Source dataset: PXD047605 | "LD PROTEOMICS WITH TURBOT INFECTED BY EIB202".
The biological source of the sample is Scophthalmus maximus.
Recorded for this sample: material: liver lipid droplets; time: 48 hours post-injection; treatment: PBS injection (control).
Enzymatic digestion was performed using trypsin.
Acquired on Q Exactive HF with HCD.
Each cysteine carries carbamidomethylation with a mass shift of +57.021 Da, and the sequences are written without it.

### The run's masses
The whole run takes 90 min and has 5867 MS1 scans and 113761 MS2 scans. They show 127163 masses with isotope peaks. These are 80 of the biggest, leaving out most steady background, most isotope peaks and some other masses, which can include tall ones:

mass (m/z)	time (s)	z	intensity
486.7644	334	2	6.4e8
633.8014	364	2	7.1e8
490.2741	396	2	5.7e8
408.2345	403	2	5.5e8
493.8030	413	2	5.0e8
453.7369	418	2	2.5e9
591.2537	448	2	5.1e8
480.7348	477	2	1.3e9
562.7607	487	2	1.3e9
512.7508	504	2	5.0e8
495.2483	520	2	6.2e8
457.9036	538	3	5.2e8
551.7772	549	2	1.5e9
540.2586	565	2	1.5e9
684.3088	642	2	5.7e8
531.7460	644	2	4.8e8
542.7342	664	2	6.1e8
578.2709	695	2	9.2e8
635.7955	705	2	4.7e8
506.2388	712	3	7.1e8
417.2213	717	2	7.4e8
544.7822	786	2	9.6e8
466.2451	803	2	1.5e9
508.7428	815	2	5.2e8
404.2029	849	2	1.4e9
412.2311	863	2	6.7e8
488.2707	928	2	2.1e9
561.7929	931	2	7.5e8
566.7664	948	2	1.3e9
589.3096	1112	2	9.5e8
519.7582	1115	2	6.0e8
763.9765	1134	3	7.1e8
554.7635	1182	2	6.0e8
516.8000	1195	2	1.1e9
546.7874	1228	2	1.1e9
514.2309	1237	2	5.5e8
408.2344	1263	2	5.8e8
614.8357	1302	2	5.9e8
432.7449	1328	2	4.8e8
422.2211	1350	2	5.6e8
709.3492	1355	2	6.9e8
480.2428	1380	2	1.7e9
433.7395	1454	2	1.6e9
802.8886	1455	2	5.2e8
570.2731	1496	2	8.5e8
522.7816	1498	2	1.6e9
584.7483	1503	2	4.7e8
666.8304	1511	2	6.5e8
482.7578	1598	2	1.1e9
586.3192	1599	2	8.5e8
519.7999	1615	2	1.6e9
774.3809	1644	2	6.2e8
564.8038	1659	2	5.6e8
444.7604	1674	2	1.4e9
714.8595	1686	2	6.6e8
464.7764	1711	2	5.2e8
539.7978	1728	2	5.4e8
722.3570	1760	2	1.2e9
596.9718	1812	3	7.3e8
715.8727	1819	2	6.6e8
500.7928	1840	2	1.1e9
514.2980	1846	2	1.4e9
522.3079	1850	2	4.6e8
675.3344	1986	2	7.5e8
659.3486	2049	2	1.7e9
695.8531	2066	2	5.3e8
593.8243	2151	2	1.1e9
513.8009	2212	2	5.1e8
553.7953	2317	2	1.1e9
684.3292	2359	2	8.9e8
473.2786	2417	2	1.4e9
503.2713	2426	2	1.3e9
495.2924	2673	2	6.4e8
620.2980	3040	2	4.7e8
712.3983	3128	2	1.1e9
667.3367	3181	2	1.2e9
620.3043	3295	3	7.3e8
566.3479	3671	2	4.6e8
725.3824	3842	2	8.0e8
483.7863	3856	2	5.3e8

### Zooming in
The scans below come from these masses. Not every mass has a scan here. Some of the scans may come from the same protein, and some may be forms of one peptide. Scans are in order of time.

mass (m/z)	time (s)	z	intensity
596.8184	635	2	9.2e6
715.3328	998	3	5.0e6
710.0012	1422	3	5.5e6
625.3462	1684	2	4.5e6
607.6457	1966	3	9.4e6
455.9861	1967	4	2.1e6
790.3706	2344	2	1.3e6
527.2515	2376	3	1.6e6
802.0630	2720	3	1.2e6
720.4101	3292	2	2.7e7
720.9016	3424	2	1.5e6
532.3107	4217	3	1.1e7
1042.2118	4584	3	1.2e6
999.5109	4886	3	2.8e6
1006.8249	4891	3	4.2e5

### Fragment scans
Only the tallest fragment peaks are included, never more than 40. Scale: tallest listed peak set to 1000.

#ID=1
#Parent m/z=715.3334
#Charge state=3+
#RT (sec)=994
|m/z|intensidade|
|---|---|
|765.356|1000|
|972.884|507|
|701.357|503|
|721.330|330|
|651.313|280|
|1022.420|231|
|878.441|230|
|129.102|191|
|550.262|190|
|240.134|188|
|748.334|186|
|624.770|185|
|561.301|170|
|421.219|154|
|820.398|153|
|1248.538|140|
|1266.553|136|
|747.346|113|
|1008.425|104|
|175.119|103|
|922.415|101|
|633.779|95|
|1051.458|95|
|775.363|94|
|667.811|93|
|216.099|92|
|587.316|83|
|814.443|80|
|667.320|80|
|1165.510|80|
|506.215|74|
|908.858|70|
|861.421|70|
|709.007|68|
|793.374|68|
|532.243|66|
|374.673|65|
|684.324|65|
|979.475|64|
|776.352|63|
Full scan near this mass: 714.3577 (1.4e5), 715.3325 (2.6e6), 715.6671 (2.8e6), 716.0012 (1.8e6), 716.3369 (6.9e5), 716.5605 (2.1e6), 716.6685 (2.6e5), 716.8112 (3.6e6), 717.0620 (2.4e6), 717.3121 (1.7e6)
Annotation: y1 (175.119); internal NT (216.099); b2-H2O (240.134); y3 (421.219); b4-H2O (532.243); y4 (550.262); y5-CH4SO (587.316); b11-H2O++ (624.770); b11++ (633.779); y5 (651.313); y6-CH4SO (701.357); b13++ (747.346); y6-NH3 (748.334); y6 (765.356); b7-H2O (775.363); b7-NH3 (776.352); b7 (793.374); y7-CH4SO (814.443); y7-NH3 (861.421); y7 (878.441); b8 (922.415); b9 (1051.458); b10 (1165.510); b11-H2O (1248.538); b11 (1266.553)
Call: EKYEGSVEENTINTEVM[Oxidation]R, probability 0.99

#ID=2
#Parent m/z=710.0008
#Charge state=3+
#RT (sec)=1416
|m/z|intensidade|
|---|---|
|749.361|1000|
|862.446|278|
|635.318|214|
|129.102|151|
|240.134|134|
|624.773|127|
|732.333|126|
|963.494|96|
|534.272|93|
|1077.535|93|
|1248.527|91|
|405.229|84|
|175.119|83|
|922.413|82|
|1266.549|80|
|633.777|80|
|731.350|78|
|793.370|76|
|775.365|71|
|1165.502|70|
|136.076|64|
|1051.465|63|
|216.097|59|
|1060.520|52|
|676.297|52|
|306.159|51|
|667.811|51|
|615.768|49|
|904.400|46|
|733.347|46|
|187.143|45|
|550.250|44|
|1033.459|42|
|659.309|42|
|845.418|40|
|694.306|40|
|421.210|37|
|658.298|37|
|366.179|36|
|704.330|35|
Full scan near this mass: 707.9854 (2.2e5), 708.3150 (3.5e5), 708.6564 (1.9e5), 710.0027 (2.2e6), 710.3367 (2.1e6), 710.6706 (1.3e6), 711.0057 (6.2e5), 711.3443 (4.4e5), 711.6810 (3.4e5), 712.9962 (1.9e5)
Relative to scan 1, the neutral mass is about 16.00 Da lighter. Recurring here: scan 1's b7, b8, b9, b10, b11, b11++ and y1. Shifted by that mass: that scan's y3 to 405.229, y4 to 534.272, y5 to 635.318, y6 to 749.361, y7 to 862.446.
Annotation: Y immonium (136.076); y1 (175.119); internal NT (216.097); b2-H2O (240.134); y2 (306.159); y6-H2O++ (366.179); y3 (405.229); b3 (421.210); y4 (534.272); b4 (550.250); b11-H2O++ (624.773); b11++ (633.777); y5 (635.318); y11-H2O++ (659.309); b6-H2O (676.297); b6 (694.306); precursor-NH3+++ (704.330); y6-H2O (731.350); y6-NH3 (732.333); y6 (749.361); b7-H2O (775.365); b7 (793.370); y7-NH3 (845.418); y7 (862.446); b8-H2O (904.400); b8 (922.413); y8 (963.494); b9-H2O (1033.459); b9 (1051.465); y9-NH3 (1060.520); y9 (1077.535); b10 (1165.502); b11-H2O (1248.527); b11 (1266.549)
Call: EKYEGSVEENTINTEVMR, probability 0.99

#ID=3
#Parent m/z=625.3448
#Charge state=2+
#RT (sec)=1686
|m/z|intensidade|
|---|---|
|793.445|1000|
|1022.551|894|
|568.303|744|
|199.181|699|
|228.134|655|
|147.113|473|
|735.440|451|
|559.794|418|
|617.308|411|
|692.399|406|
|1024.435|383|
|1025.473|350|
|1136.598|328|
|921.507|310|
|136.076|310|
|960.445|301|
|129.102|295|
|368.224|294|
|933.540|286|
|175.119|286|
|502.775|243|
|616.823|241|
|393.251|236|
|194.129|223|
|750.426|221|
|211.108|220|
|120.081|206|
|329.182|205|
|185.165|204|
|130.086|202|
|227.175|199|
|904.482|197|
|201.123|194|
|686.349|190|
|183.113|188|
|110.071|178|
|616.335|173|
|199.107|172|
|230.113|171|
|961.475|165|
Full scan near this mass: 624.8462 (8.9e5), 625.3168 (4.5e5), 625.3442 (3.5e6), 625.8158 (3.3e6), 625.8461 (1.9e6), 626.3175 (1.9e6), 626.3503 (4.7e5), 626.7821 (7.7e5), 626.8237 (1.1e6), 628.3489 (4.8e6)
Annotation: F immonium (120.081); y1-H2O (129.102); y1-NH3 (130.086); y1 (147.113); b2-NH3 (211.108); b2 (228.134); internal TQ (230.113); b3 (329.182); y3 (393.251); y9-H2O++ (502.775); y10-H2O++ (559.794); precursor-H2O++ (616.335); y6 (692.399); y7 (793.445); y8-NH3 (904.482); y8 (921.507); y9 (1022.551); y10 (1136.598)
Call: INTQTGEIFVK, probability 0.99

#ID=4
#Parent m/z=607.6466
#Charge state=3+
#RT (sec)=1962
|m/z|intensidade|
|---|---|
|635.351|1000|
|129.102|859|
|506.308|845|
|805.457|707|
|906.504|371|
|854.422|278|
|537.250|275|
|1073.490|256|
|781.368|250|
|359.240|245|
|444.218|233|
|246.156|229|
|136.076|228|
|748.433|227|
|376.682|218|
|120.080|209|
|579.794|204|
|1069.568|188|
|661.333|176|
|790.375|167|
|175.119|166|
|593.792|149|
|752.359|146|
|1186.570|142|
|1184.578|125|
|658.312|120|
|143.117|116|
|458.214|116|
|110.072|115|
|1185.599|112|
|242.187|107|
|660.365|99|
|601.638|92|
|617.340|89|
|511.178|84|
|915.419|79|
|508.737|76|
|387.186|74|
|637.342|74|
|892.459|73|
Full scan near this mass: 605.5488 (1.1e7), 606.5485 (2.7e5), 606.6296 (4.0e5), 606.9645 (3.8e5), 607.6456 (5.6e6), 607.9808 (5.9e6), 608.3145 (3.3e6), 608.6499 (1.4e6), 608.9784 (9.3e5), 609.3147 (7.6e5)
Annotation: H immonium (110.072); F immonium (120.080); Y immonium (136.076); y1 (175.119); b2 (242.187); y2 (246.156); y3 (359.240); b6++ (376.682); internal KEE (387.186); b7++ (458.214); y4 (506.308); b8++ (508.737); internal EEHD (511.178); b9++ (537.250); b10++ (593.792); precursor-H2O+++ (601.638); y5-H2O (617.340); y5 (635.351); b11++ (658.312); y11++ (661.333); y6 (748.433); b6 (752.359); y13-H2O++ (781.368); y13++ (790.375); y7 (805.457); y14++ (854.422); y8 (906.504); b7 (915.419); y9 (1069.568); b9 (1073.490); b10 (1186.570)
Call: LKEEHDYTGLEFIAR, probability 0.99

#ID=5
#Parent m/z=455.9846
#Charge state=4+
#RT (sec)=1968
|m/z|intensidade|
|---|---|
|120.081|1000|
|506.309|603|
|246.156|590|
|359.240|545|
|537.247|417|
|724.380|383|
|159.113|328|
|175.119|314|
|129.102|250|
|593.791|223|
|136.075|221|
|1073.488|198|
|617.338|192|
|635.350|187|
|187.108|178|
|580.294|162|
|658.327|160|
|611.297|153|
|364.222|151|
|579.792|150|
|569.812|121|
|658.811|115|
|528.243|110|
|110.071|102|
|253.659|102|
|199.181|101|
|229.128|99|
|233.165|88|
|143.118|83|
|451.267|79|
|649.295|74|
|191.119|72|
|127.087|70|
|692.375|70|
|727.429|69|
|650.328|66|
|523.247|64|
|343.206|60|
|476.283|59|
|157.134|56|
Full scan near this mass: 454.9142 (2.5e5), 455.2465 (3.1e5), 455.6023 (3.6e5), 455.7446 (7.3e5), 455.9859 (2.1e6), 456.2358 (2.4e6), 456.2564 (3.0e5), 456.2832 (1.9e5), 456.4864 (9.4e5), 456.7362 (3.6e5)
Same neutral mass as scan 4, at another charge and at about the same time. Shared peaks include scan 4's b9, b9++, b10++, y1, y2, y3, y4 and y5.
Annotation: H immonium (110.071); F immonium (120.081); Y immonium (136.075); y1 (175.119); y2-NH3 (229.128); y2 (246.156); y4++ (253.659); y3 (359.240); y4 (506.309); b9-H2O++ (528.243); b9++ (537.247); b10++ (593.791); y5-H2O (617.338); y5 (635.350); b9 (1073.488)
Call: LKEEHDYTGLEFIAR, probability 0.90

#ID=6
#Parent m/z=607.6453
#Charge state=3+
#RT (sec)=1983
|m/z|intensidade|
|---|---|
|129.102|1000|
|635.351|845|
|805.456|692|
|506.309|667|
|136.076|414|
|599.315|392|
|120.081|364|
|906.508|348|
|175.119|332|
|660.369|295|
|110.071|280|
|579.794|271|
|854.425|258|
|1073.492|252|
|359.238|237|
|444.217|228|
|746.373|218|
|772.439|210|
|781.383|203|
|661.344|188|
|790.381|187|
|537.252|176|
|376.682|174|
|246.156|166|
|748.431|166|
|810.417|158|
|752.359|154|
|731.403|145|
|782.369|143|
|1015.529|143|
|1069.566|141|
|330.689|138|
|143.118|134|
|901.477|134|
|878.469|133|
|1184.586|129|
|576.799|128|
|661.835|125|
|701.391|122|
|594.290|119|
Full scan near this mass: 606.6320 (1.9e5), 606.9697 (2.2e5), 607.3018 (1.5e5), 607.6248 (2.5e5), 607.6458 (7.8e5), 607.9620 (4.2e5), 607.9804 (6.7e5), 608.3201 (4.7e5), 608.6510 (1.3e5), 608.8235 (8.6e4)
The same precursor as scan 4 and at about the same time. Recurring here: scan 4's y4, y5, y6, y7, y8, y9, y13++ and y14++.
Annotation: H immonium (110.071); F immonium (120.081); Y immonium (136.076); y1 (175.119); y2 (246.156); y3 (359.238); b6++ (376.682); y4 (506.309); b9++ (537.252); y5 (635.351); y6-NH3 (731.403); y6 (748.431); b6 (752.359); y13++ (790.381); y7 (805.456); y14++ (854.425); y8 (906.508); y9 (1069.566); b9 (1073.492); y10 (1184.586)
Call: LKEEHDYTGLEFIAR, probability 0.99

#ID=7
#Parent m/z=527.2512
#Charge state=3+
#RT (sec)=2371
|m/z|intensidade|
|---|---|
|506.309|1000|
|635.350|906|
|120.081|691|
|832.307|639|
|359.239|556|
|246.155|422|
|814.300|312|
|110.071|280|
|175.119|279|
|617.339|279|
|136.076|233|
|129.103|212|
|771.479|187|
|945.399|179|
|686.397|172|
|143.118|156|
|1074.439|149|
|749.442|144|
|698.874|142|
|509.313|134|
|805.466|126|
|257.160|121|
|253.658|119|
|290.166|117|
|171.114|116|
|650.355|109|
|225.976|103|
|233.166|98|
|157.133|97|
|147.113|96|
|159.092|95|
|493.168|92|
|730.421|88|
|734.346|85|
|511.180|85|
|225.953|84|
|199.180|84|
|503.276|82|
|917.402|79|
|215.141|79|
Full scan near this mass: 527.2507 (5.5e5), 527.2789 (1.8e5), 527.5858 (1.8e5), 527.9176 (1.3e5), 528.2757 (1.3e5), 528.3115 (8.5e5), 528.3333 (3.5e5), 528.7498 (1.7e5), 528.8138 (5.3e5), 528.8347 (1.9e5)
Against scan 5, the neutral mass is about 241.18 Da lighter. The peaks in common include scan 5's y1, y2, y3, y4, y4++ and y5. Shifted by that mass: that scan's b9 to 832.307 (b7 here).
Annotation: H immonium (110.071); F immonium (120.081); Y immonium (136.076); internal GL-CO (143.118); internal GL (171.114); y1 (175.119); y2 (246.155); y4++ (253.658); y3 (359.239); b4-H2O (493.168); y4 (506.309); b4 (511.180); y5-H2O (617.339); y5 (635.350); y6-H2O (730.421); y7 (805.466); b7-H2O (814.300); b7 (832.307); a8 (917.402); b8 (945.399); b9 (1074.439)
Call: EEHDYTGLEFIAR, probability 0.99

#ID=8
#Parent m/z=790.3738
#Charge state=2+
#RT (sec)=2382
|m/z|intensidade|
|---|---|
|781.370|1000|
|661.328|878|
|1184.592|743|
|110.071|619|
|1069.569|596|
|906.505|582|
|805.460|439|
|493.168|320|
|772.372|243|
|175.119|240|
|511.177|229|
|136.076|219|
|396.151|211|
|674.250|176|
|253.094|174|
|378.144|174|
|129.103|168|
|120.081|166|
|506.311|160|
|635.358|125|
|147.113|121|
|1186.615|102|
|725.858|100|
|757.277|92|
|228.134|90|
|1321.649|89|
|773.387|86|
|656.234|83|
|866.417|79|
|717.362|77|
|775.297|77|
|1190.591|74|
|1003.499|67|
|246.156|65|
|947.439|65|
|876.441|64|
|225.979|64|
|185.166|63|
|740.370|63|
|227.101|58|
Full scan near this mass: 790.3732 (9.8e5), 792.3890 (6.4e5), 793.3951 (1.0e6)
The same neutral mass as scan 7, in a different charge state and at about the same time. Shared peaks include scan 7's b4, y1, y2, y4, y5 and y7.
Annotation: H immonium (110.071); F immonium (120.081); Y immonium (136.076); y1 (175.119); y2 (246.156); internal HD (253.094); b3-H2O (378.144); b3 (396.151); b4-H2O (493.168); y4 (506.311); b4 (511.177); y5 (635.358); b5-H2O (656.234); y11++ (661.328); b5 (674.250); y12++ (725.858); b6-H2O (757.277); b6 (775.297); precursor-H2O++ (781.370); y7 (805.460); y8 (906.505); y9 (1069.569); y10 (1184.592); y11 (1321.649)
Call: EEHDYTGLEFIAR, probability 0.99

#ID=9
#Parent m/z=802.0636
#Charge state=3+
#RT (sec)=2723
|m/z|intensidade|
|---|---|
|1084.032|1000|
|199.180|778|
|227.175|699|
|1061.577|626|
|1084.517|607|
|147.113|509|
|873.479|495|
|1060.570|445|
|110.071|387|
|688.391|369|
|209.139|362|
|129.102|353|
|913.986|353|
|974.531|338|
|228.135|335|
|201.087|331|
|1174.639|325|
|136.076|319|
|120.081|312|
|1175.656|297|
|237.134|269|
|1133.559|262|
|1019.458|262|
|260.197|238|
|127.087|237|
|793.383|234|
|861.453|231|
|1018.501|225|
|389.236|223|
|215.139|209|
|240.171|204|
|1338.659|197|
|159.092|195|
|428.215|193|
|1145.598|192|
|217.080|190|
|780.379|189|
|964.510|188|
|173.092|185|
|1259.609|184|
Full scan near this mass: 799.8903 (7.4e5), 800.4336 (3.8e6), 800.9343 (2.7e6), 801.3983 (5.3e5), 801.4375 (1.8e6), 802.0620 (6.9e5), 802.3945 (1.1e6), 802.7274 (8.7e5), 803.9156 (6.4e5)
Annotation: y1-H2O (129.102); y1 (147.113); a2 (199.180); b2 (227.175); y2 (260.197); y3 (389.236); internal QGEI (428.215); y6 (688.391); y16++ (780.379); y8 (873.479); y9 (974.531); y11 (1145.598); b13 (1259.609)
Call: LIITASDMN[Deamidated]GQGGGNTGQGEIEIK, probability 0.65; or LIITASDMNGQGGGNTGQGEIEIK at M+1, probability 0.15

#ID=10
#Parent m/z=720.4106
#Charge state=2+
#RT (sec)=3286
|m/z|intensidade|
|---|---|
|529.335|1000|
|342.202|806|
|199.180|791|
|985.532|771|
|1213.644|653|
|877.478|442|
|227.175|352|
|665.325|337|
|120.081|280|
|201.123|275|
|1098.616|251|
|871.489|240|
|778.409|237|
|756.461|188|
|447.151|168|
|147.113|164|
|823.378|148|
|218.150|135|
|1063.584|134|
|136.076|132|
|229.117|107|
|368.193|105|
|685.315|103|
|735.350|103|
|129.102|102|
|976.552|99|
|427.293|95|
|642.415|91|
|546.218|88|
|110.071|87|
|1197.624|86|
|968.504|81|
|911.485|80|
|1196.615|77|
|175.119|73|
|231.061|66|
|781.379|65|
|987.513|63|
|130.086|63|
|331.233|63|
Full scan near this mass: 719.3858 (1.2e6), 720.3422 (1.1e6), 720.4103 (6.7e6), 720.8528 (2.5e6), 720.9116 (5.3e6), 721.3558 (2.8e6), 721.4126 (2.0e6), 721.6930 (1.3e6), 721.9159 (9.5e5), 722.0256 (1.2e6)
Annotation: y1-H2O (129.102); y1-NH3 (130.086); y1 (147.113); a2 (199.180); y2-NH3 (201.123); y2 (218.150); b2 (227.175); internal LD (229.117); y3 (331.233); b3 (342.202); y5 (529.335); y6 (642.415); y7 (756.461); b7-NH3 (781.379); y8 (871.489); b8 (911.485); y9-NH3 (968.504); y9 (985.532); y10 (1098.616); y11-NH3 (1196.615); y11-NH3 M+1 (1197.624); y11 (1213.644)
Call: LLDINDNIPTLAK, probability 0.99

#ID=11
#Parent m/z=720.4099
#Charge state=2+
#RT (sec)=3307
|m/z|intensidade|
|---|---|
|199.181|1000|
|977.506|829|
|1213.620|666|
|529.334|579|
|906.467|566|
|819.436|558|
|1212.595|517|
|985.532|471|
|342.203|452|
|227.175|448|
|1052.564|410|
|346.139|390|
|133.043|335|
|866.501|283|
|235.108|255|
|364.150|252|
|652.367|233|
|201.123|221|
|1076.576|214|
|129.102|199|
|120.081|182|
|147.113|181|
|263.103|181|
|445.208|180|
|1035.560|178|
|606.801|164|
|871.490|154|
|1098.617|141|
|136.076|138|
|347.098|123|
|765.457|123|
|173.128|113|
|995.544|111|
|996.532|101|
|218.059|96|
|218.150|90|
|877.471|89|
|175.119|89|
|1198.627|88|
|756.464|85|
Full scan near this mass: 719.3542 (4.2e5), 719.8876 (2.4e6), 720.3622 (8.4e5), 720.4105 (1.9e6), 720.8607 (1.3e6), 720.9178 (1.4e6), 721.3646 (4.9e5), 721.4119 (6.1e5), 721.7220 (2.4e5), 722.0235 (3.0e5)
The same precursor as scan 10 and at about the same time. The peaks in common include scan 10's b3, y1, y2, y5, y7, y8, y9 and y10.
Annotation: y1-H2O (129.102); y1 (147.113); a2 (199.181); y2-NH3 (201.123); y2 (218.150); b2 (227.175); b3 (342.203); y5 (529.334); y7 (756.464); y8 (871.490); y9 (985.532); y10 (1098.617)
Call: LLDINDNIPTLAK, probability 0.99
Likely interfering peptide: DFTVASPAEFVTR, 2+, precursor 720.36. Ions: y1 (175.119); b2 (263.103); b3 (364.150); y7 (819.436); y8 (906.467); y9 (977.506); y10 (1076.576)

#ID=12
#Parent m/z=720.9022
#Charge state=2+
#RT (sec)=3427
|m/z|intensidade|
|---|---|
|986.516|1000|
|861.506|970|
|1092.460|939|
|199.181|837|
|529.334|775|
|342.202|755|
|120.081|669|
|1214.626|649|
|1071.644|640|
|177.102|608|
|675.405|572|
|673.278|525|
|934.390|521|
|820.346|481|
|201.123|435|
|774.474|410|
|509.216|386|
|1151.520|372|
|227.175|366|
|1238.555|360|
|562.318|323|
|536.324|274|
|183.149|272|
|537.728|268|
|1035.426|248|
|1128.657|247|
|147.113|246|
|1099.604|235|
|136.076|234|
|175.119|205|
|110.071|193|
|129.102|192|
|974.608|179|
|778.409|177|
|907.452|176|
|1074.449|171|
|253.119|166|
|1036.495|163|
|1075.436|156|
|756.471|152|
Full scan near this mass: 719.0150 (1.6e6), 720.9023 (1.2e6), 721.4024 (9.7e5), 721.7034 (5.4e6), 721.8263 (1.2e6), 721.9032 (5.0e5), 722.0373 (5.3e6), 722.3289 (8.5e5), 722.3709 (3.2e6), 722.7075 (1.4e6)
Compared with scan 10, this peptide measures about 0.98 Da heavier. Recurring here: scan 10's b2, b3, y1 and y5. Moved by the same mass: that scan's y9 to 986.516, y10 to 1099.604, y11 to 1214.626.
Annotation: y1-H2O (129.102); y1 (147.113); a2 (199.181); y2-NH3 (201.123); b2 (227.175); b3 (342.202); y5 (529.334); y9 (986.516); y10 (1099.604); y11 (1214.626)
Call: LLDIN[Deamidated]DNIPTLAK, probability 0.85; or LLDINDN[Deamidated]IPTLAK, probability 0.10

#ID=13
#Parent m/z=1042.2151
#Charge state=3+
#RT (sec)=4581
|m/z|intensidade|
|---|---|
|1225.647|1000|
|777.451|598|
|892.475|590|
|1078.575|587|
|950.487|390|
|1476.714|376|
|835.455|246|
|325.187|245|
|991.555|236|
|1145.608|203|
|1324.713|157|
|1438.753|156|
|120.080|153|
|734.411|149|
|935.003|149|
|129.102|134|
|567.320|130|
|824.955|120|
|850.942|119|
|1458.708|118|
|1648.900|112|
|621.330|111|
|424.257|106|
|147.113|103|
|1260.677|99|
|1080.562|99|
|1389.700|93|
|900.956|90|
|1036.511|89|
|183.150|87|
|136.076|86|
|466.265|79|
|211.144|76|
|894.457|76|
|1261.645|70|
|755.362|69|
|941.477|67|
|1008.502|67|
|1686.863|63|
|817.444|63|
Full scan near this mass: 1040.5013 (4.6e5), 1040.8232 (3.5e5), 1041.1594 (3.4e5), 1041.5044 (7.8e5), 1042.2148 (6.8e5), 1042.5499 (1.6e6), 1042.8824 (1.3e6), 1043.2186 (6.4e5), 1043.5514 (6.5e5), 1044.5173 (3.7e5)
Annotation: F immonium (120.080); y1-H2O (129.102); Y immonium (136.076); y1 (147.113); b2-NH3 (211.144); internal PLN (325.187); internal PLNV (424.257); y4 (466.265); y5 (567.320); b5 (621.330); b6 (734.411); y7 (777.451); b7-H2O (817.444); y15++ (824.955); b7 (835.455); b8 (892.475); b17++ (900.956); b18-H2O++ (941.477); b18++ (950.487); y9 (991.555); y10 (1078.575); b11 (1145.608); y11 (1225.647); y12 (1324.713); b13 (1389.700); y13 (1438.753); b14-H2O (1458.708); b14 (1476.714); y15 (1648.900); b16 (1686.863)
Call: KVTYELTGPGVDESPLNVFSVDPITGYVK, probability 0.90

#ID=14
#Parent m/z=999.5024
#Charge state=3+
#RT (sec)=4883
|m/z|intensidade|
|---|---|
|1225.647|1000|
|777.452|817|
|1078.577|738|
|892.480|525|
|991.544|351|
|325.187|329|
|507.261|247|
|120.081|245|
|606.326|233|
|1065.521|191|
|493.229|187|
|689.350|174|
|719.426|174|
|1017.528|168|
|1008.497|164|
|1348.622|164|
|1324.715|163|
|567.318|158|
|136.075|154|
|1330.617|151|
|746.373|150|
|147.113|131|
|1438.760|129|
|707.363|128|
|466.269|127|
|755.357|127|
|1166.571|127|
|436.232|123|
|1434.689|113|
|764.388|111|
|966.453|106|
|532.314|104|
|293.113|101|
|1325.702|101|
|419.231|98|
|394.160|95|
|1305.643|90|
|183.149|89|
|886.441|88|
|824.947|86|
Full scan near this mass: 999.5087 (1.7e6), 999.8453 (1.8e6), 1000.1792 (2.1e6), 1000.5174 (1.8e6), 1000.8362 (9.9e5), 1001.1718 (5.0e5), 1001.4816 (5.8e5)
Relative to scan 13, the neutral mass is about 128.14 Da lighter. Shared peaks include scan 13's y5, y7, y9, y10, y11, y12, y13 and y15++.
Annotation: F immonium (120.081); Y immonium (136.075); y1 (147.113); internal YE (293.113); internal PLN (325.187); internal TYE (394.160); y4 (466.269); b4 (493.229); y5 (567.318); b6-H2O (689.350); b6 (707.363); b7-H2O (746.373); b7 (764.388); y7 (777.452); y15++ (824.947); y8 (892.480); y9 (991.544); b10 (1017.528); y10 (1078.577); y11 (1225.647); y12 (1324.715); b13-H2O (1330.617); b13 (1348.622); y13 (1438.760)
Call: VTYELTGPGVDESPLNVFSVDPITGYVK, probability 0.90
Likely interfering peptide: ITAFVPNDGCLNFIEENDEVLVAGFGR, 3+, precursor 999.48. Ions: y4 (436.232); b5 (532.314); y12 (1305.643); y13 (1434.689)

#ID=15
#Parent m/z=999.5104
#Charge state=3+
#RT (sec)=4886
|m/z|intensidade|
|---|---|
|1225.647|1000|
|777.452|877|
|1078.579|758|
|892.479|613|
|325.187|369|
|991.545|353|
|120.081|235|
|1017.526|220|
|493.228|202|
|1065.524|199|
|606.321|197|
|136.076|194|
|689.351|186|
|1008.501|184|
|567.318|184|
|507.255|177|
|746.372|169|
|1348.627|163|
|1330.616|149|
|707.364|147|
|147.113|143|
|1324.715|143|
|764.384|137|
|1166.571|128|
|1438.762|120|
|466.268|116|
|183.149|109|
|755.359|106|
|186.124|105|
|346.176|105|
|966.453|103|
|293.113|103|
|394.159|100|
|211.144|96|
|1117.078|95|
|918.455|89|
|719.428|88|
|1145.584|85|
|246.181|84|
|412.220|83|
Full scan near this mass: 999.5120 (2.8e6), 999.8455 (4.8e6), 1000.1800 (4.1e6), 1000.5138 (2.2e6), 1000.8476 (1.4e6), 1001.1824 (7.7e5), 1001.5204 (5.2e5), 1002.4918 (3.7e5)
Same precursor as scan 14 and at about the same time. Recurring here: that scan's y5, y7, y8, y9, y10, y11, y12 and y13.
Annotation: F immonium (120.081); Y immonium (136.076); y1 (147.113); internal PL-CO (183.149); internal PL (211.144); y2 (246.181); internal YE (293.113); internal PLN (325.187); b3-H2O (346.176); internal TYE (394.159); internal SPLN (412.220); y4 (466.268); b4 (493.228); y5 (567.318); b6-H2O (689.351); b6 (707.364); b7-H2O (746.372); b7 (764.384); y7 (777.452); y8 (892.479); b9 (918.455); y9 (991.545); b10 (1017.526); y10 (1078.579); y21++ (1117.078); y22++ (1145.584); y11 (1225.647); y12 (1324.715); b13-H2O (1330.616); b13 (1348.627); y13 (1438.762)
Call: VTYELTGPGVDESPLNVFSVDPITGYVK, probability 0.99

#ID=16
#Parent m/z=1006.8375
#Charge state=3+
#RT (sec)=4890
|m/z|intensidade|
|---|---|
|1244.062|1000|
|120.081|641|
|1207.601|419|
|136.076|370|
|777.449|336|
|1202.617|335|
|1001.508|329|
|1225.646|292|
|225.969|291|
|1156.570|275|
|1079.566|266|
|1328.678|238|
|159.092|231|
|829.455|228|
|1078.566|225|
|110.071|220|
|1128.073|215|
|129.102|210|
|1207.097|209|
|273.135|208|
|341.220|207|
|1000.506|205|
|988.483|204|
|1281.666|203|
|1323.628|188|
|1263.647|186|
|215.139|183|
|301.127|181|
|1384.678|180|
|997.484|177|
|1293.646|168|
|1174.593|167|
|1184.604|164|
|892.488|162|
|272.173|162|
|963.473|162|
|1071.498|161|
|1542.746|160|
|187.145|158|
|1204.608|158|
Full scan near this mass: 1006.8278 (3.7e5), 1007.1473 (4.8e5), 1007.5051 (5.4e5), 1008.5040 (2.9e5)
Annotation: F immonium (120.081); y1-H2O (129.102); Y immonium (136.076); y7 (777.449); y8 (892.488); y18++ (1001.508); y10 (1078.566); y10 M+1 (1079.566); y21++ (1128.073); y22++ (1156.570); y23++ (1207.097); y23++ M+1 (1207.601); y11 (1225.646); y24++ (1263.647)
Call: VTYELTGPGVDESPLNVFSVDPITGYVK and a sodium ion in place of a proton (+21.982 Da), position not fixed by the fragments, probability 0.40

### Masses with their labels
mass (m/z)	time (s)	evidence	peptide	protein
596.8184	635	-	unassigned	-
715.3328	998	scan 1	EKYEGSVEENTINTEVM[Oxidation]R	Putative desmoglein-2-like (A0A2U9BJ56)
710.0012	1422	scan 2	EKYEGSVEENTINTEVMR	Putative desmoglein-2-like (A0A2U9BJ56)
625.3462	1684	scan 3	INTQTGEIFVK	Putative desmoglein-2-like (A0A2U9BJ56)
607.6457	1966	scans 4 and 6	LKEEHDYTGLEFIAR	Putative desmoglein-2-like (A0A2U9BJ56)
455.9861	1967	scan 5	LKEEHDYTGLEFIAR	Putative desmoglein-2-like (A0A2U9BJ56)
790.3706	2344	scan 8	EEHDYTGLEFIAR	Putative desmoglein-2-like (A0A2U9BJ56)
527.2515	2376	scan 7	EEHDYTGLEFIAR	Putative desmoglein-2-like (A0A2U9BJ56)
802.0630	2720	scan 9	LIITASDMN[Deamidated]GQGGGNTGQGEIEIK (uncertain)	Putative desmoglein-2-like (A0A2U9BJ56)
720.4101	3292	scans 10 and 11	LLDINDNIPTLAK	Putative desmoglein-2-like (A0A2U9BJ56)
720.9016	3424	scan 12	LLDIN[Deamidated]DNIPTLAK (site uncertain)	Putative desmoglein-2-like (A0A2U9BJ56)
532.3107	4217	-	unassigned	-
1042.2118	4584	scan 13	KVTYELTGPGVDESPLNVFSVDPITGYVK	Putative desmoglein-2-like (A0A2U9BJ56)
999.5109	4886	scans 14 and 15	VTYELTGPGVDESPLNVFSVDPITGYVK	Putative desmoglein-2-like (A0A2U9BJ56)
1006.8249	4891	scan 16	VTYELTGPGVDESPLNVFSVDPITGYVK and a sodium ion in place of a proton (+21.982 Da), position not fixed by the fragments (only a guess)	Putative desmoglein-2-like (A0A2U9BJ56), if the peptide is right

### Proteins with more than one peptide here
- Scans 1, 2, 3, 4, 5, 6, 7, 8, 9, 10, 11, 12, 13, 14 and 15: 8 peptides of Putative desmoglein-2-like (SMAX5B_006092, A0A2U9BJ56). These scans cover residues 45-59, 69-97, 196-206 and 220-274 of its 1103 residues. Scan 16 may belong here too.